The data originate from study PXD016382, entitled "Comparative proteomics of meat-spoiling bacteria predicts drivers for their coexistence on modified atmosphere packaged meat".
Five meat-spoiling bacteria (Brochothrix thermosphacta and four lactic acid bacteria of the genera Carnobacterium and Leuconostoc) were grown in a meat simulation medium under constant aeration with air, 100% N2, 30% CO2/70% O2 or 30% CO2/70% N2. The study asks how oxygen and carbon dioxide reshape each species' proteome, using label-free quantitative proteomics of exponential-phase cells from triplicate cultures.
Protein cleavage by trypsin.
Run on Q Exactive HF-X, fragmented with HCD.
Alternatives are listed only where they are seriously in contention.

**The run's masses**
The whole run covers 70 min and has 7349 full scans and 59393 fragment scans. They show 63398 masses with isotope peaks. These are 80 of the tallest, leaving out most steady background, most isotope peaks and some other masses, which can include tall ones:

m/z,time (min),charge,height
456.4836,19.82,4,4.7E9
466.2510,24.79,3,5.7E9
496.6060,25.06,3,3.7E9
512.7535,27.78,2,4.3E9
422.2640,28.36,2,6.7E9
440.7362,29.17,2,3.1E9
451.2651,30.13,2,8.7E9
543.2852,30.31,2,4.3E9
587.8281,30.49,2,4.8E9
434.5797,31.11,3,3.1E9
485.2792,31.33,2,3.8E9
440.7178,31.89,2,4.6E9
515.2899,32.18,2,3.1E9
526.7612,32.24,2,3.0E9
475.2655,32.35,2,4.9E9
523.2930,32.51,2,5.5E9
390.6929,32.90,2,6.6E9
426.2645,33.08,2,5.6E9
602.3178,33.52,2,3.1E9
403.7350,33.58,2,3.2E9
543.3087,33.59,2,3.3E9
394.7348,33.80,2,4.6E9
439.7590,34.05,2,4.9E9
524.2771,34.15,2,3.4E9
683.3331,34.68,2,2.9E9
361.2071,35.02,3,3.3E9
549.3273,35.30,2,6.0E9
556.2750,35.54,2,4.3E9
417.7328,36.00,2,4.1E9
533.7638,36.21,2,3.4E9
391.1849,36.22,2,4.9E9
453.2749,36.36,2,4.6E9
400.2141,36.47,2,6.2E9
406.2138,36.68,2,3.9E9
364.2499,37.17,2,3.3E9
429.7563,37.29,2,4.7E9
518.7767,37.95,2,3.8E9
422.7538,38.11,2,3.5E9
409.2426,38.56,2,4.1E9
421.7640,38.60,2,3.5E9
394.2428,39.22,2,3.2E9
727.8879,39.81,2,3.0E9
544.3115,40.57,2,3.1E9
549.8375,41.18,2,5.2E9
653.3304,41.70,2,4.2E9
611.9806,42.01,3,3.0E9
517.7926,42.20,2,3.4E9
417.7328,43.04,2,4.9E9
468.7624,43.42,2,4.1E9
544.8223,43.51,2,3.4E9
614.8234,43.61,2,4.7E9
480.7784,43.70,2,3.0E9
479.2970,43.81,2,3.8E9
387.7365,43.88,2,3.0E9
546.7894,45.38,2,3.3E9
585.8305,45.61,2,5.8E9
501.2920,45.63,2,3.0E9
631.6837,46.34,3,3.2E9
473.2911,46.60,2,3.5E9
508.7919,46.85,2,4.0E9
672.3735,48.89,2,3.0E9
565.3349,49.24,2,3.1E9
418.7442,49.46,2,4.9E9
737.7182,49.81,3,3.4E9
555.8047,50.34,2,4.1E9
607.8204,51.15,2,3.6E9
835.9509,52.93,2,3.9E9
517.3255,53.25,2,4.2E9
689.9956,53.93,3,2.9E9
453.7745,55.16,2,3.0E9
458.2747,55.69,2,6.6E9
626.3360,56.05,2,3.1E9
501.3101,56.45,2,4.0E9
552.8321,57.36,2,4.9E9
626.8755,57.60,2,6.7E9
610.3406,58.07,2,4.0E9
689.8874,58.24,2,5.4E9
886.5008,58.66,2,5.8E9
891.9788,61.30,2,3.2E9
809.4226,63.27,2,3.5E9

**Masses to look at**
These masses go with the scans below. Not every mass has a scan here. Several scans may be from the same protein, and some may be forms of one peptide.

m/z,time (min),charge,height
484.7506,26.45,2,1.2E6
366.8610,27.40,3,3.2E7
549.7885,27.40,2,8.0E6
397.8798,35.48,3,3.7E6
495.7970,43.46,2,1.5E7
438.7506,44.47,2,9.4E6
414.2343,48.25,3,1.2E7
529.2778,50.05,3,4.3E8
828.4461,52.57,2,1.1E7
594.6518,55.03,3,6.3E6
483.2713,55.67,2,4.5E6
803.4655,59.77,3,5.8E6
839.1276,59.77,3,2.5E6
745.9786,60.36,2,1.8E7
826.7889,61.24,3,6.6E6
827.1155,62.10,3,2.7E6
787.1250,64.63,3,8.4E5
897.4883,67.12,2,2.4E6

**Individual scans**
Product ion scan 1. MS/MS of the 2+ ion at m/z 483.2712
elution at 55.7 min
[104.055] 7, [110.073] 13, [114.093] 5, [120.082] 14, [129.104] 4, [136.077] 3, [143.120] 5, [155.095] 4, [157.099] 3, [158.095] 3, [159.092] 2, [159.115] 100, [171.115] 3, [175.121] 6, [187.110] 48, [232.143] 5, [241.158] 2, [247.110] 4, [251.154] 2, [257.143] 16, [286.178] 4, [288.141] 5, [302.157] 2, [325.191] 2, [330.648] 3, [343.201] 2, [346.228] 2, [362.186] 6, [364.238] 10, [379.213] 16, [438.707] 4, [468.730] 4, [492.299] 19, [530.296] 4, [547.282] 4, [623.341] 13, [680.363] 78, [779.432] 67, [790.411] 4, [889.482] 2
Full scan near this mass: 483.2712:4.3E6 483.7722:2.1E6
Ions assigned: {"175.121": "y(1)", "232.143": "y(2)", "379.213": "y(3)", "492.299": "y(4)", "623.341": "y(5)", "680.363": "y(6)", "779.432": "y(7)", "187.110": "b(2)", "286.178": "b(3)", "343.201": "b(4)", "158.095": "y(1)-NH3", "362.186": "y(3)-NH3", "325.191": "b(4)-H2O", "159.115": "a(2)", "129.104": "int(VG-CO)", "157.099": "int(VG)", "288.141": "int(VGM)", "302.157": "int(GMI)", "104.055": "immonium M", "120.082": "immonium F"}
Interpretation: SVVGMIFGR, almost certain
Protein: Citrate lyase transcriptional regulator CitI (C122C_1677, A0A9Q3XVI5)

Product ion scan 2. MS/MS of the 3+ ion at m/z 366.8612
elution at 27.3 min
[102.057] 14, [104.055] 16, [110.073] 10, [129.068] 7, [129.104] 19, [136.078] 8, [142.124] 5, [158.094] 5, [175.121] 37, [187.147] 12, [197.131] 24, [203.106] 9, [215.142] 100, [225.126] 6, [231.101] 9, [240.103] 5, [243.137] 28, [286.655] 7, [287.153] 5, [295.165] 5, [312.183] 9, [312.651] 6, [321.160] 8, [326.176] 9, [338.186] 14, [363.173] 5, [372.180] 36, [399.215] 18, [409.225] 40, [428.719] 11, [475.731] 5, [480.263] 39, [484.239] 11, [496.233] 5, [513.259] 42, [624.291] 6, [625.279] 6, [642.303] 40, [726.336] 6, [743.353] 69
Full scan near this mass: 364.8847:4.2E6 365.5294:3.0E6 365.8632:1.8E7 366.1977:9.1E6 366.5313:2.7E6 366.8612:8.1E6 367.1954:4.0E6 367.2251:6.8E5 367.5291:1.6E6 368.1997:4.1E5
Ions assigned: {"175.121": "y(1)", "312.183": "y(2)", "399.215": "y(3)", "513.259": "y(4)", "642.303": "y(5)", "743.353": "y(6)", "372.180": "y(6)^2", "428.719": "y(7)^2", "243.137": "b(2)", "158.094": "y(1)-NH3", "496.233": "y(4)-NH3", "624.291": "y(5)-H2O", "625.279": "y(5)-NH3", "312.651": "y(5)-H2O^2", "363.173": "y(6)-H2O^2", "484.239": "y(8)-H2O^2", "225.126": "b(2)-H2O", "215.142": "a(2)", "203.106": "int(TE-CO)", "231.101": "int(TE)", "102.057": "immonium E", "110.073": "immonium H"}
Interpretation: IEITENSHR, almost certain
Protein: Citrate lyase transcriptional regulator CitI (C122C_1677, A0A9Q3XVI5)

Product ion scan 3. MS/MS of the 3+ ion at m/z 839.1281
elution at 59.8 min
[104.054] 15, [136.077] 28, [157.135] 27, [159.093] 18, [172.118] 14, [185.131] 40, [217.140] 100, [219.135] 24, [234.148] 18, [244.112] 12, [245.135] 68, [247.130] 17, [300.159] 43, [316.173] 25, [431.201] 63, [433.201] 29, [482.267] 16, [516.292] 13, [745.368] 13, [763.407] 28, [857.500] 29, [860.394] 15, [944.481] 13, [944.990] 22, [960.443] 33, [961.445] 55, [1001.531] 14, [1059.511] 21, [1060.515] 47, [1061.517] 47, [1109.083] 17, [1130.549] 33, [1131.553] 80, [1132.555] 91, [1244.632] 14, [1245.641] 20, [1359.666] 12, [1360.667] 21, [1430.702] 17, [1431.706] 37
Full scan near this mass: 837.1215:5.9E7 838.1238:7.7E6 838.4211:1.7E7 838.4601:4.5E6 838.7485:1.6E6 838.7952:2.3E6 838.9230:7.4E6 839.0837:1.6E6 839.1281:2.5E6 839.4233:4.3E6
Ions assigned: {"234.148": "y(2)", "763.407": "y(7)", "944.481": "y(16)^2", "185.131": "b(2)", "157.135": "a(2)", "136.077": "immonium Y", "944.990": "y(16)^2 13C"}
Interpretation: ALLSQISQDYYLNKLPFGDISK at M+2, about even
Protein: Citrate lyase transcriptional regulator CitI (C122C_1677, A0A9Q3XVI5), if the peptide is right

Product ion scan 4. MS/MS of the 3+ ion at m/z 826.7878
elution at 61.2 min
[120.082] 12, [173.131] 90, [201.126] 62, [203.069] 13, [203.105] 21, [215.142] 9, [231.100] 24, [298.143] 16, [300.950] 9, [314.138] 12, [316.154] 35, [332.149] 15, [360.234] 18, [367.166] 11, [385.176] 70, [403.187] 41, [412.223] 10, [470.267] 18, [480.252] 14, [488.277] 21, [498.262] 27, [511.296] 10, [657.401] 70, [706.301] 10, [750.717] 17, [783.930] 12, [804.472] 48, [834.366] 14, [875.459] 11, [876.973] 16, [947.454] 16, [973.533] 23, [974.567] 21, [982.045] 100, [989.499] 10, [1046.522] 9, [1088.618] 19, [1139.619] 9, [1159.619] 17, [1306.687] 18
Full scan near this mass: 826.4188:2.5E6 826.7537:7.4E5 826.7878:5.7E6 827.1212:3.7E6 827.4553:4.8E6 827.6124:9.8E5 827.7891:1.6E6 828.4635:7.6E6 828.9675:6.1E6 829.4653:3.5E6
Ions assigned: {"657.401": "y(6)", "804.472": "y(7)", "1088.618": "y(10)", "783.930": "y(14)^2", "876.973": "y(15)^2", "982.045": "y(17)^2", "1139.619": "y(20)^2", "201.126": "b(2)", "316.154": "b(3)", "403.187": "b(4)", "973.533": "y(17)-NH3^2", "298.143": "b(3)-H2O", "385.176": "b(4)-H2O", "498.262": "b(5)-H2O", "173.131": "a(2)", "203.069": "int(DS)", "412.223": "int(PSIN)", "511.296": "int(PSINV)", "120.082": "immonium F"}
Interpretation: SLDSIPIWHNNLNGIFPSINVK, highly likely
Protein: Citrate lyase transcriptional regulator CitI (C122C_1677, A0A9Q3XVI5)

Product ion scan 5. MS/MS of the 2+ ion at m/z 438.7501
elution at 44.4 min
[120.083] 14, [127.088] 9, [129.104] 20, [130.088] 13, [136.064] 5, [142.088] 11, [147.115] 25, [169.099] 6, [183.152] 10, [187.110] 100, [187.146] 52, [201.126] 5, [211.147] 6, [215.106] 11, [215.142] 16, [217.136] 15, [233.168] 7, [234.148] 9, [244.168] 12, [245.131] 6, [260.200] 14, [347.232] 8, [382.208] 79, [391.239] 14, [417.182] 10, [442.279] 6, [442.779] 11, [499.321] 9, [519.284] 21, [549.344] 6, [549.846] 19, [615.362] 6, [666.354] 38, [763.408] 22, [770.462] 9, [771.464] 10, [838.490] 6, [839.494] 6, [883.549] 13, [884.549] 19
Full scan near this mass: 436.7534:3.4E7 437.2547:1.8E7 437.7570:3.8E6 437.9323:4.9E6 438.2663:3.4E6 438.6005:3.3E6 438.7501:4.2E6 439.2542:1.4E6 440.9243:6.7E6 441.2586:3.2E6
Ions assigned: {"147.115": "y(1)", "234.148": "y(2)", "347.232": "y(3)", "519.284": "y(5)", "666.354": "y(6)", "763.408": "y(7)", "382.208": "y(7)^2", "211.147": "b(2)", "129.104": "y(1)-H2O", "130.088": "y(1)-NH3", "183.152": "a(2)", "417.182": "int(PFGD)", "120.083": "immonium F"}
Interpretation: LPFGDISK, almost certain
Protein: Citrate lyase transcriptional regulator CitI (C122C_1677, A0A9Q3XVI5)

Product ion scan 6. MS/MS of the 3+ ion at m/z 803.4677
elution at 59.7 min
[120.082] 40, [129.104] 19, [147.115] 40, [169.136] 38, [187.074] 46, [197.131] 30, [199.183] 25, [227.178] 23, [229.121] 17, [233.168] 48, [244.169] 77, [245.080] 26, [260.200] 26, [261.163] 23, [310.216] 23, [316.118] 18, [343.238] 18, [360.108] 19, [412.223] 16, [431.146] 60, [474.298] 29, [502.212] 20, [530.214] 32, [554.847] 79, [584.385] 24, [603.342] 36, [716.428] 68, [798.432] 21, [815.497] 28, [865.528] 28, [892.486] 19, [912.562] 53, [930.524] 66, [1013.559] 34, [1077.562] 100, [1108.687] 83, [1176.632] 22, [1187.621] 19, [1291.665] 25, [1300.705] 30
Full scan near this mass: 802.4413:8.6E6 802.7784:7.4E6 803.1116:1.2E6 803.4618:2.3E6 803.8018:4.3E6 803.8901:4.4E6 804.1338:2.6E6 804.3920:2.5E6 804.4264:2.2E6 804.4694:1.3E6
Ions assigned: {"147.115": "y(1)", "244.169": "y(2)", "343.238": "y(3)", "584.385": "y(5)", "912.562": "y(8)", "1108.687": "y(10)", "554.847": "y(10)^2", "261.163": "b(2)", "1187.621": "b(11)", "1300.705": "b(12)", "129.104": "y(1)-H2O", "233.168": "a(2)", "310.216": "int(LPV)", "412.223": "int(PVSQ)", "120.082": "immonium F"}
Interpretation: FLNQGDDKIVGLPVSQILQVPK, highly likely
Protein: Citrate lyase transcriptional regulator CitI (C122C_1677, A0A9Q3XVI5)
Likely also present: ADEDVM(+15.99)DVLEDVIK/2 at m/z 803.89, with b(2) 187.074, y(2) 260.200, b(3) 316.118, b(4) 431.146, y(4) 474.298, b(5) 530.214, y(5) 603.342, y(6) 716.428, y(7) 815.497, y(8) 930.524, y(9) 1077.562, y(10) 1176.632, y(11) 1291.665

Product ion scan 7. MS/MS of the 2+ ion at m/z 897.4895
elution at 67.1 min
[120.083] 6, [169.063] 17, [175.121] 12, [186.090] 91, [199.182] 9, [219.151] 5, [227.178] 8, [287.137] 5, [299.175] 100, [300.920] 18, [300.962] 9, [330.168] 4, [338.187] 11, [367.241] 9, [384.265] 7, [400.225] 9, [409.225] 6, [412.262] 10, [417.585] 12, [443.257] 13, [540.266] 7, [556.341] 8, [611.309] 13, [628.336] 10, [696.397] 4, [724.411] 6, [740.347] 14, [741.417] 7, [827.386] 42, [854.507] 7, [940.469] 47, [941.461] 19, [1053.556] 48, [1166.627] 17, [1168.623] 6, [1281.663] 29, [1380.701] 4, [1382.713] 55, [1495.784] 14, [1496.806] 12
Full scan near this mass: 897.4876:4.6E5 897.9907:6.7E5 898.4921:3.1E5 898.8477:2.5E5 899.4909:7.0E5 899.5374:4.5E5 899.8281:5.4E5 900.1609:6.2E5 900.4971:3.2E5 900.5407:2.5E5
Ions assigned: {"175.121": "y(1)", "338.187": "y(2)", "409.225": "y(3)", "540.266": "y(4)", "611.309": "y(5)", "740.347": "y(6)", "827.386": "y(7)", "940.469": "y(8)", "1053.556": "y(9)", "1166.627": "y(10)", "1281.663": "y(11)", "1382.713": "y(12)", "1495.784": "y(13)", "186.090": "b(2)", "299.175": "b(3)", "412.262": "b(4)", "628.336": "b(6)", "741.417": "b(7)", "854.507": "b(8)", "169.063": "b(2)-NH3", "384.265": "a(4)", "199.182": "int(LI-CO)", "227.178": "int(LI)", "330.168": "int(ITD)", "443.257": "int(LITD)"}
Interpretation: GQLITDIILSEAMAYR, almost certain
Protein: Citrate lyase transcriptional regulator CitI (C122C_1677, A0A9Q3XVI5)

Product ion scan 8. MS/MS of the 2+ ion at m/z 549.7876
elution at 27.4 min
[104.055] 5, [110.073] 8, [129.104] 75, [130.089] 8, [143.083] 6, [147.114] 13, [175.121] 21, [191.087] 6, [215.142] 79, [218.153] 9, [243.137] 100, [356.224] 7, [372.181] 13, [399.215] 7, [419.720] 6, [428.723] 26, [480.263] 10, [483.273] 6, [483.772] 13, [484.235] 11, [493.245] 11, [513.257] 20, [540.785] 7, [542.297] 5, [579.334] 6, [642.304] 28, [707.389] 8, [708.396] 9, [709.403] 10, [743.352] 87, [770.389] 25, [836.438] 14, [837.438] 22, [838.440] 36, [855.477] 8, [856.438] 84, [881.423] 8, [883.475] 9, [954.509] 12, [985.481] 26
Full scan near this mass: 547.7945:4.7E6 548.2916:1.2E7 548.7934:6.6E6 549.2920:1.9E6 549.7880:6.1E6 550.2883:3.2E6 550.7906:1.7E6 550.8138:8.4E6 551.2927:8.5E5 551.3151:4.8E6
The same neutral mass as scan 2, in a different charge state and at about the same time. The peaks in common include scan 2's b(2), y(1), y(3), y(4), y(5), y(6), y(6)^2 and y(7)^2.
Ions assigned: {"175.121": "y(1)", "399.215": "y(3)", "513.257": "y(4)", "642.304": "y(5)", "743.352": "y(6)", "372.181": "y(6)^2", "856.438": "y(7)", "428.723": "y(7)^2", "985.481": "y(8)", "493.245": "y(8)^2", "243.137": "b(2)", "356.224": "b(3)", "419.720": "y(7)-H2O^2", "484.235": "y(8)-H2O^2", "215.142": "a(2)", "540.785": "parent-H2O^2", "110.073": "immonium H"}
Interpretation: IEITENSHR, almost certain
Protein: Citrate lyase transcriptional regulator CitI (C122C_1677, A0A9Q3XVI5)
Likely also present: MKEQVAAYR/2 at m/z 548.29, with y(4) 480.263, y(5) 579.334, y(6) 707.389, y(7) 836.438

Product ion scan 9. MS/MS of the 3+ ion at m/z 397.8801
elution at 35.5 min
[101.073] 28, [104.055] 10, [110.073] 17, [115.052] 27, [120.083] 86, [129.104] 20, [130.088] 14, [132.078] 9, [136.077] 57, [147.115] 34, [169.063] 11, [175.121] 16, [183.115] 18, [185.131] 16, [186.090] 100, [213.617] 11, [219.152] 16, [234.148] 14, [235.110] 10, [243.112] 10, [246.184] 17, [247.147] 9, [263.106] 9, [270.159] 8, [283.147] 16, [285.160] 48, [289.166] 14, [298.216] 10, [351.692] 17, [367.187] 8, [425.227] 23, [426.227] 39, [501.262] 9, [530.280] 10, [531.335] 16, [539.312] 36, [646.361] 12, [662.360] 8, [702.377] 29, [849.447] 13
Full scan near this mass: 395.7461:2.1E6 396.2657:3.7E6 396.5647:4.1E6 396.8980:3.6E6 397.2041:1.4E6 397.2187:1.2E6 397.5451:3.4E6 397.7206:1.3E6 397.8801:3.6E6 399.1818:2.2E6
Ions assigned: nothing assigned
Interpretation: unidentified

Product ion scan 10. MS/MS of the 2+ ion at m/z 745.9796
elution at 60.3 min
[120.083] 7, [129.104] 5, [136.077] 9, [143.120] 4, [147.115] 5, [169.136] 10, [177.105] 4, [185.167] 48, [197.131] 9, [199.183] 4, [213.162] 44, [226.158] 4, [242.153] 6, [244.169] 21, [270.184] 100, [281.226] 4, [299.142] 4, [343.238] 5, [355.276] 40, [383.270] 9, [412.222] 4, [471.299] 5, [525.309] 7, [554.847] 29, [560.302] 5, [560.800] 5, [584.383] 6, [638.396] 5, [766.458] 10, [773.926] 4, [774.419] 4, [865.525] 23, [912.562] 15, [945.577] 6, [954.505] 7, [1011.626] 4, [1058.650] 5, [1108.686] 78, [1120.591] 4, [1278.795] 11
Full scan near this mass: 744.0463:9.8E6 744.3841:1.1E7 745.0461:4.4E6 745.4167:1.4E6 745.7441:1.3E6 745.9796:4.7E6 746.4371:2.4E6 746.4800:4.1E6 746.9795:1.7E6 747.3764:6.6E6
Compared with scan 6, the neutral mass is about 917.44 Da lighter. The peaks in common include that scan's y(1), y(2), y(3), y(5), y(8), y(10) and y(10)^2. Moved by the same mass: that scan's b(11) to 270.184 (b(3) here), b(12) to 383.270 (b(4) here).
Ions assigned: {"147.115": "y(1)", "244.169": "y(2)", "343.238": "y(3)", "471.299": "y(4)", "584.383": "y(5)", "912.562": "y(8)", "1011.626": "y(9)", "1108.686": "y(10)", "554.847": "y(10)^2", "1278.795": "y(12)", "213.162": "b(2)", "270.184": "b(3)", "383.270": "b(4)", "129.104": "y(1)-H2O", "226.158": "y(2)-H2O", "185.167": "a(2)", "355.276": "a(4)", "169.136": "int(PV-CO)", "197.131": "int(PV)", "242.153": "int(QI)", "412.222": "int(PVSQ)", "525.309": "int(PVSQI)", "638.396": "int(PVSQIL)"}
Interpretation: IVGLPVSQILQVPK, almost certain
Protein: Citrate lyase transcriptional regulator CitI (C122C_1677, A0A9Q3XVI5)

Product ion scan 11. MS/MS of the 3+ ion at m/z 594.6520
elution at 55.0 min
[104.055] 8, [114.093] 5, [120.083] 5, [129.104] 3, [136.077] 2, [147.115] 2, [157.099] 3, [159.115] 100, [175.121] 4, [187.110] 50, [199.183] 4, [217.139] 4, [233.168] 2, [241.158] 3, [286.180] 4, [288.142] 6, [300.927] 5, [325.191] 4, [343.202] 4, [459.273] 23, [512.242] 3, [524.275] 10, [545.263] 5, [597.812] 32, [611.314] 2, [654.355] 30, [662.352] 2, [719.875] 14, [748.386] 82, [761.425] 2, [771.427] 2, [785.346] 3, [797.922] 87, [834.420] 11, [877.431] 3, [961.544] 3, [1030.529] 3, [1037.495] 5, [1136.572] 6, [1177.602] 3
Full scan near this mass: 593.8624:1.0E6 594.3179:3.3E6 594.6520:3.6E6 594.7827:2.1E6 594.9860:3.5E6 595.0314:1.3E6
Ions assigned: {"175.121": "y(1)", "459.273": "y(4)", "834.420": "y(7)", "524.275": "y(9)^2", "597.812": "y(10)^2", "654.355": "y(11)^2", "719.875": "y(12)^2", "748.386": "y(13)^2", "797.922": "y(14)^2", "187.110": "b(2)", "286.180": "b(3)", "343.202": "b(4)", "325.191": "b(4)-H2O", "159.115": "a(2)", "129.104": "int(VG-CO)", "157.099": "int(VG)", "288.142": "int(VGM)", "104.055": "immonium M", "120.083": "immonium F", "136.077": "immonium Y"}
Interpretation: SVVGMIFGRPYDINGR at M+1, almost certain
Protein: Citrate lyase transcriptional regulator CitI (C122C_1677, A0A9Q3XVI5)

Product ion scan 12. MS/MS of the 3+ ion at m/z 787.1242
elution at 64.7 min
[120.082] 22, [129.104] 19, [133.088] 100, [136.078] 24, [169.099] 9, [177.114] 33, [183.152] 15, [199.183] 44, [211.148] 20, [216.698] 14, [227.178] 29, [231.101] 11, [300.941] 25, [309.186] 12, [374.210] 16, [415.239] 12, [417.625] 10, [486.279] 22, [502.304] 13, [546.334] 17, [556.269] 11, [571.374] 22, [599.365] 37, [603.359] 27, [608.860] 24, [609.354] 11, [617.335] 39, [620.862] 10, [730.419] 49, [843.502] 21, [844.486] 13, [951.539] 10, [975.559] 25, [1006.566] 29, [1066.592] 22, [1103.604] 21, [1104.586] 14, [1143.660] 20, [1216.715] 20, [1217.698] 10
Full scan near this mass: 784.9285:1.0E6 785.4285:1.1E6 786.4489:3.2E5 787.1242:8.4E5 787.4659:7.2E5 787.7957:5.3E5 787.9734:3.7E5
Ions assigned: {"502.304": "y(4)", "617.335": "y(5)", "730.419": "y(6)", "843.502": "y(7)", "1006.566": "y(8)", "1216.715": "y(10)", "608.860": "y(10)^2", "1066.592": "y(19)^2", "975.559": "b(9)", "1143.660": "b(11)", "620.862": "b(12)^2", "211.148": "b(2)-NH3", "374.210": "int(PLY)", "120.082": "immonium F", "136.078": "immonium Y"}
Interpretation: KVSGEFLTLPAPLYILN(+0.98)DIVR, highly likely
Protein: Citrate lyase transcriptional regulator CitI (C122C_1677, A0A9Q3XVI5)

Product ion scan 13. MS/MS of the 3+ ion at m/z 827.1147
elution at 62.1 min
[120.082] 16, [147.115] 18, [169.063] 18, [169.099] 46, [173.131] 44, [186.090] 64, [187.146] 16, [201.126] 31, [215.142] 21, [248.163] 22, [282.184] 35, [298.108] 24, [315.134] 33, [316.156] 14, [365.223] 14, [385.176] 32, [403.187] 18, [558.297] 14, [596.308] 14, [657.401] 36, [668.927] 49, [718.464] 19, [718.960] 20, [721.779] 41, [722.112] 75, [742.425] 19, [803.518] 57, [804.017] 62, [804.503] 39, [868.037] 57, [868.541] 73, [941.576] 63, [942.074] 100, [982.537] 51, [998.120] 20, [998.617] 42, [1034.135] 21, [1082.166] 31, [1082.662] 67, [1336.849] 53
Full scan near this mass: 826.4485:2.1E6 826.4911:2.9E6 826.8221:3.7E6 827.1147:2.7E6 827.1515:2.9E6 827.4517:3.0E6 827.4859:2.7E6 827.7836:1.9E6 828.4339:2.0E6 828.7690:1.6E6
Compared with scan 4, this peptide measures about 0.98 Da heavier. The peaks in common include scan 4's b(2), b(3), b(4) and y(6). Shifted by that mass, divided by the ion's charge: that scan's y(17)^2 to 982.537.
Ions assigned: {"147.115": "y(1)", "657.401": "y(6)", "982.537": "y(17)^2", "201.126": "b(2)", "316.156": "b(3)", "403.187": "b(4)", "385.176": "b(4)-H2O", "173.131": "a(2)", "120.082": "immonium F"}
Interpretation: SLDSIPIWHNNLN(+0.98)GIFPSINVK, about even; alternatively SLDSIPIWHNN(+0.98)LNGIFPSINVK, less likely; alternatively SLDSIPIWHN(+0.98)NLNGIFPSINVK, less likely
Protein: Citrate lyase transcriptional regulator CitI (C122C_1677, A0A9Q3XVI5)

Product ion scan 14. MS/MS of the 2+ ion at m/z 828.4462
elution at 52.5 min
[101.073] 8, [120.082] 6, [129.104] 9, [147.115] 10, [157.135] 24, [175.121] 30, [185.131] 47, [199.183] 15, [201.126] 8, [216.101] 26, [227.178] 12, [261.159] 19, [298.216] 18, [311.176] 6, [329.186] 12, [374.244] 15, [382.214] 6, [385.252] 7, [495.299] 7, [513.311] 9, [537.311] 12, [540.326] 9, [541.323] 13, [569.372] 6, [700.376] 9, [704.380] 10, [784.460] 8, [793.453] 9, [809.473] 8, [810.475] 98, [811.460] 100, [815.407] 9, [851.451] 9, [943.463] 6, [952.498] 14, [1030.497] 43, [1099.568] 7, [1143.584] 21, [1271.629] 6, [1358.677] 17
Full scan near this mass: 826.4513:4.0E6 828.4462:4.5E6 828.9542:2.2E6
Ions assigned: {"147.115": "y(1)", "261.159": "y(2)", "374.244": "y(3)", "537.311": "y(4)", "700.376": "y(5)", "815.407": "y(6)", "943.463": "y(7)", "1030.497": "y(8)", "1143.584": "y(9)", "1358.677": "y(11)", "185.131": "b(2)", "298.216": "b(3)", "385.252": "b(4)", "513.311": "b(5)", "129.104": "y(1)-H2O", "495.299": "b(5)-H2O", "157.135": "a(2)", "311.176": "int(LSQ-H2O)", "329.186": "int(LSQ)", "101.073": "immonium Q"}
Interpretation: ALLSQISQDYYLNK, almost certain
Protein: Citrate lyase transcriptional regulator CitI (C122C_1677, A0A9Q3XVI5)
Likely also present: LLEDSFTFSSQVGAR/2 at m/z 828.93, with y(1) 175.121, b(2) 227.178, y(7) 704.380, y(8) 851.451, y(9) 952.498, y(10) 1099.568

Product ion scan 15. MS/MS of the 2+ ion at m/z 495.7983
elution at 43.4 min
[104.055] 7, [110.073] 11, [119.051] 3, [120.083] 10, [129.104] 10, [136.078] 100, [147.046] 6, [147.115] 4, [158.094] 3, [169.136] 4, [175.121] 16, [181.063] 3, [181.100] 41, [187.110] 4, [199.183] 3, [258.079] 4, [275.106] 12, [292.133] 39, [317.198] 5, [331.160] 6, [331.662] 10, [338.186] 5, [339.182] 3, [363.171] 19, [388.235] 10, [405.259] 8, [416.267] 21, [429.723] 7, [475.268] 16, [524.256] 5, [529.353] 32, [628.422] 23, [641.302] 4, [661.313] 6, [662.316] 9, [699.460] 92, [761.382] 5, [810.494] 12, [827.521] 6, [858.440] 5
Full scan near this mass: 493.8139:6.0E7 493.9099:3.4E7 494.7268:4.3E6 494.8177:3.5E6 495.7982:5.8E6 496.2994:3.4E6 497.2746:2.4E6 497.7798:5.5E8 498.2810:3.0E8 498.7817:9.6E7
Ions assigned: {"175.121": "y(1)", "416.267": "y(4)", "529.353": "y(5)", "628.422": "y(6)", "699.460": "y(7)", "827.521": "y(8)", "292.133": "b(2)", "363.171": "b(3)", "158.094": "y(1)-NH3", "810.494": "y(8)-NH3", "275.106": "b(2)-NH3", "136.078": "immonium Y"}
Interpretation: YQAVIGALR, almost certain
Protein: Citrate lyase transcriptional regulator CitI (C122C_1677, A0A9Q3XVI5)

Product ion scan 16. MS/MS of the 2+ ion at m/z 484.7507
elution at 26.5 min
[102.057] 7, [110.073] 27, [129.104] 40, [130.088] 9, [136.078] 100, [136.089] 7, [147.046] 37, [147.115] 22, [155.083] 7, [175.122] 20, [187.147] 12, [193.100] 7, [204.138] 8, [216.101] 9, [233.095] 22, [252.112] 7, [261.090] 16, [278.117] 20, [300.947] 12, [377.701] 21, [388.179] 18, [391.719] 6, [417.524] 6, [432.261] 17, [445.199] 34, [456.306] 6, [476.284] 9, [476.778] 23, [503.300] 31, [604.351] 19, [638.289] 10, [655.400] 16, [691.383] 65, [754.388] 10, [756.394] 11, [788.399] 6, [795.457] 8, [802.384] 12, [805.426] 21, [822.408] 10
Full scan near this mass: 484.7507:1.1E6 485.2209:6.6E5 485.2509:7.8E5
Ions assigned: {"175.122": "y(1)", "432.261": "y(4)", "503.300": "y(5)", "604.351": "y(6)", "691.383": "y(7)", "805.426": "y(8)", "278.117": "b(2)", "788.399": "y(8)-NH3", "261.090": "b(2)-NH3", "216.101": "int(AGS)", "136.078": "immonium Y"}
Interpretation: YNSTAGSIR, almost certain
Protein: Citrate lyase transcriptional regulator CitI (C122C_1677, A0A9Q3XVI5)

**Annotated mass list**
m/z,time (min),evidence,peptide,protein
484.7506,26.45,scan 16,YNSTAGSIR,Citrate lyase transcriptional regulator CitI (A0A9Q3XVI5)
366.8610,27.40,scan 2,IEITENSHR,Citrate lyase transcriptional regulator CitI (A0A9Q3XVI5)
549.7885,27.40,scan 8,IEITENSHR,Citrate lyase transcriptional regulator CitI (A0A9Q3XVI5)
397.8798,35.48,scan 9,unassigned,-
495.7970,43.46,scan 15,YQAVIGALR,Citrate lyase transcriptional regulator CitI (A0A9Q3XVI5)
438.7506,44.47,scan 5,LPFGDISK,Citrate lyase transcriptional regulator CitI (A0A9Q3XVI5)
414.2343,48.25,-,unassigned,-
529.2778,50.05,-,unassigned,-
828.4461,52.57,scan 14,ALLSQISQDYYLNK,Citrate lyase transcriptional regulator CitI (A0A9Q3XVI5)
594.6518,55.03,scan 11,SVVGMIFGRPYDINGR at M+1,Citrate lyase transcriptional regulator CitI (A0A9Q3XVI5)
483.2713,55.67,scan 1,SVVGMIFGR,Citrate lyase transcriptional regulator CitI (A0A9Q3XVI5)
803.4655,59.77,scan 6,FLNQGDDKIVGLPVSQILQVPK,Citrate lyase transcriptional regulator CitI (A0A9Q3XVI5)
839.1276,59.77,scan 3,ALLSQISQDYYLNKLPFGDISK at M+2 (uncertain),"Citrate lyase transcriptional regulator CitI (A0A9Q3XVI5), if the peptide is right"
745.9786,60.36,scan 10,IVGLPVSQILQVPK,Citrate lyase transcriptional regulator CitI (A0A9Q3XVI5)
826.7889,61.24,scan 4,SLDSIPIWHNNLNGIFPSINVK,Citrate lyase transcriptional regulator CitI (A0A9Q3XVI5)
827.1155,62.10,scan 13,SLDSIPIWHNNLN(+0.98)GIFPSINVK (site uncertain),Citrate lyase transcriptional regulator CitI (A0A9Q3XVI5)
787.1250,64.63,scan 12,KVSGEFLTLPAPLYILN(+0.98)DIVR,Citrate lyase transcriptional regulator CitI (A0A9Q3XVI5)
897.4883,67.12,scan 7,GQLITDIILSEAMAYR,Citrate lyase transcriptional regulator CitI (A0A9Q3XVI5)

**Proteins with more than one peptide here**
- Scans 1, 2, 4, 5, 6, 7, 8, 10, 11, 12, 13, 14, 15 and 16: 12 peptides of Citrate lyase transcriptional regulator CitI (C122C_1677, A0A9Q3XVI5). These scans cover residues 5-26, 50-58, 145-153, 161-181, 212-271 and 282-306 of its 314 residues. Scan 3 may belong here too.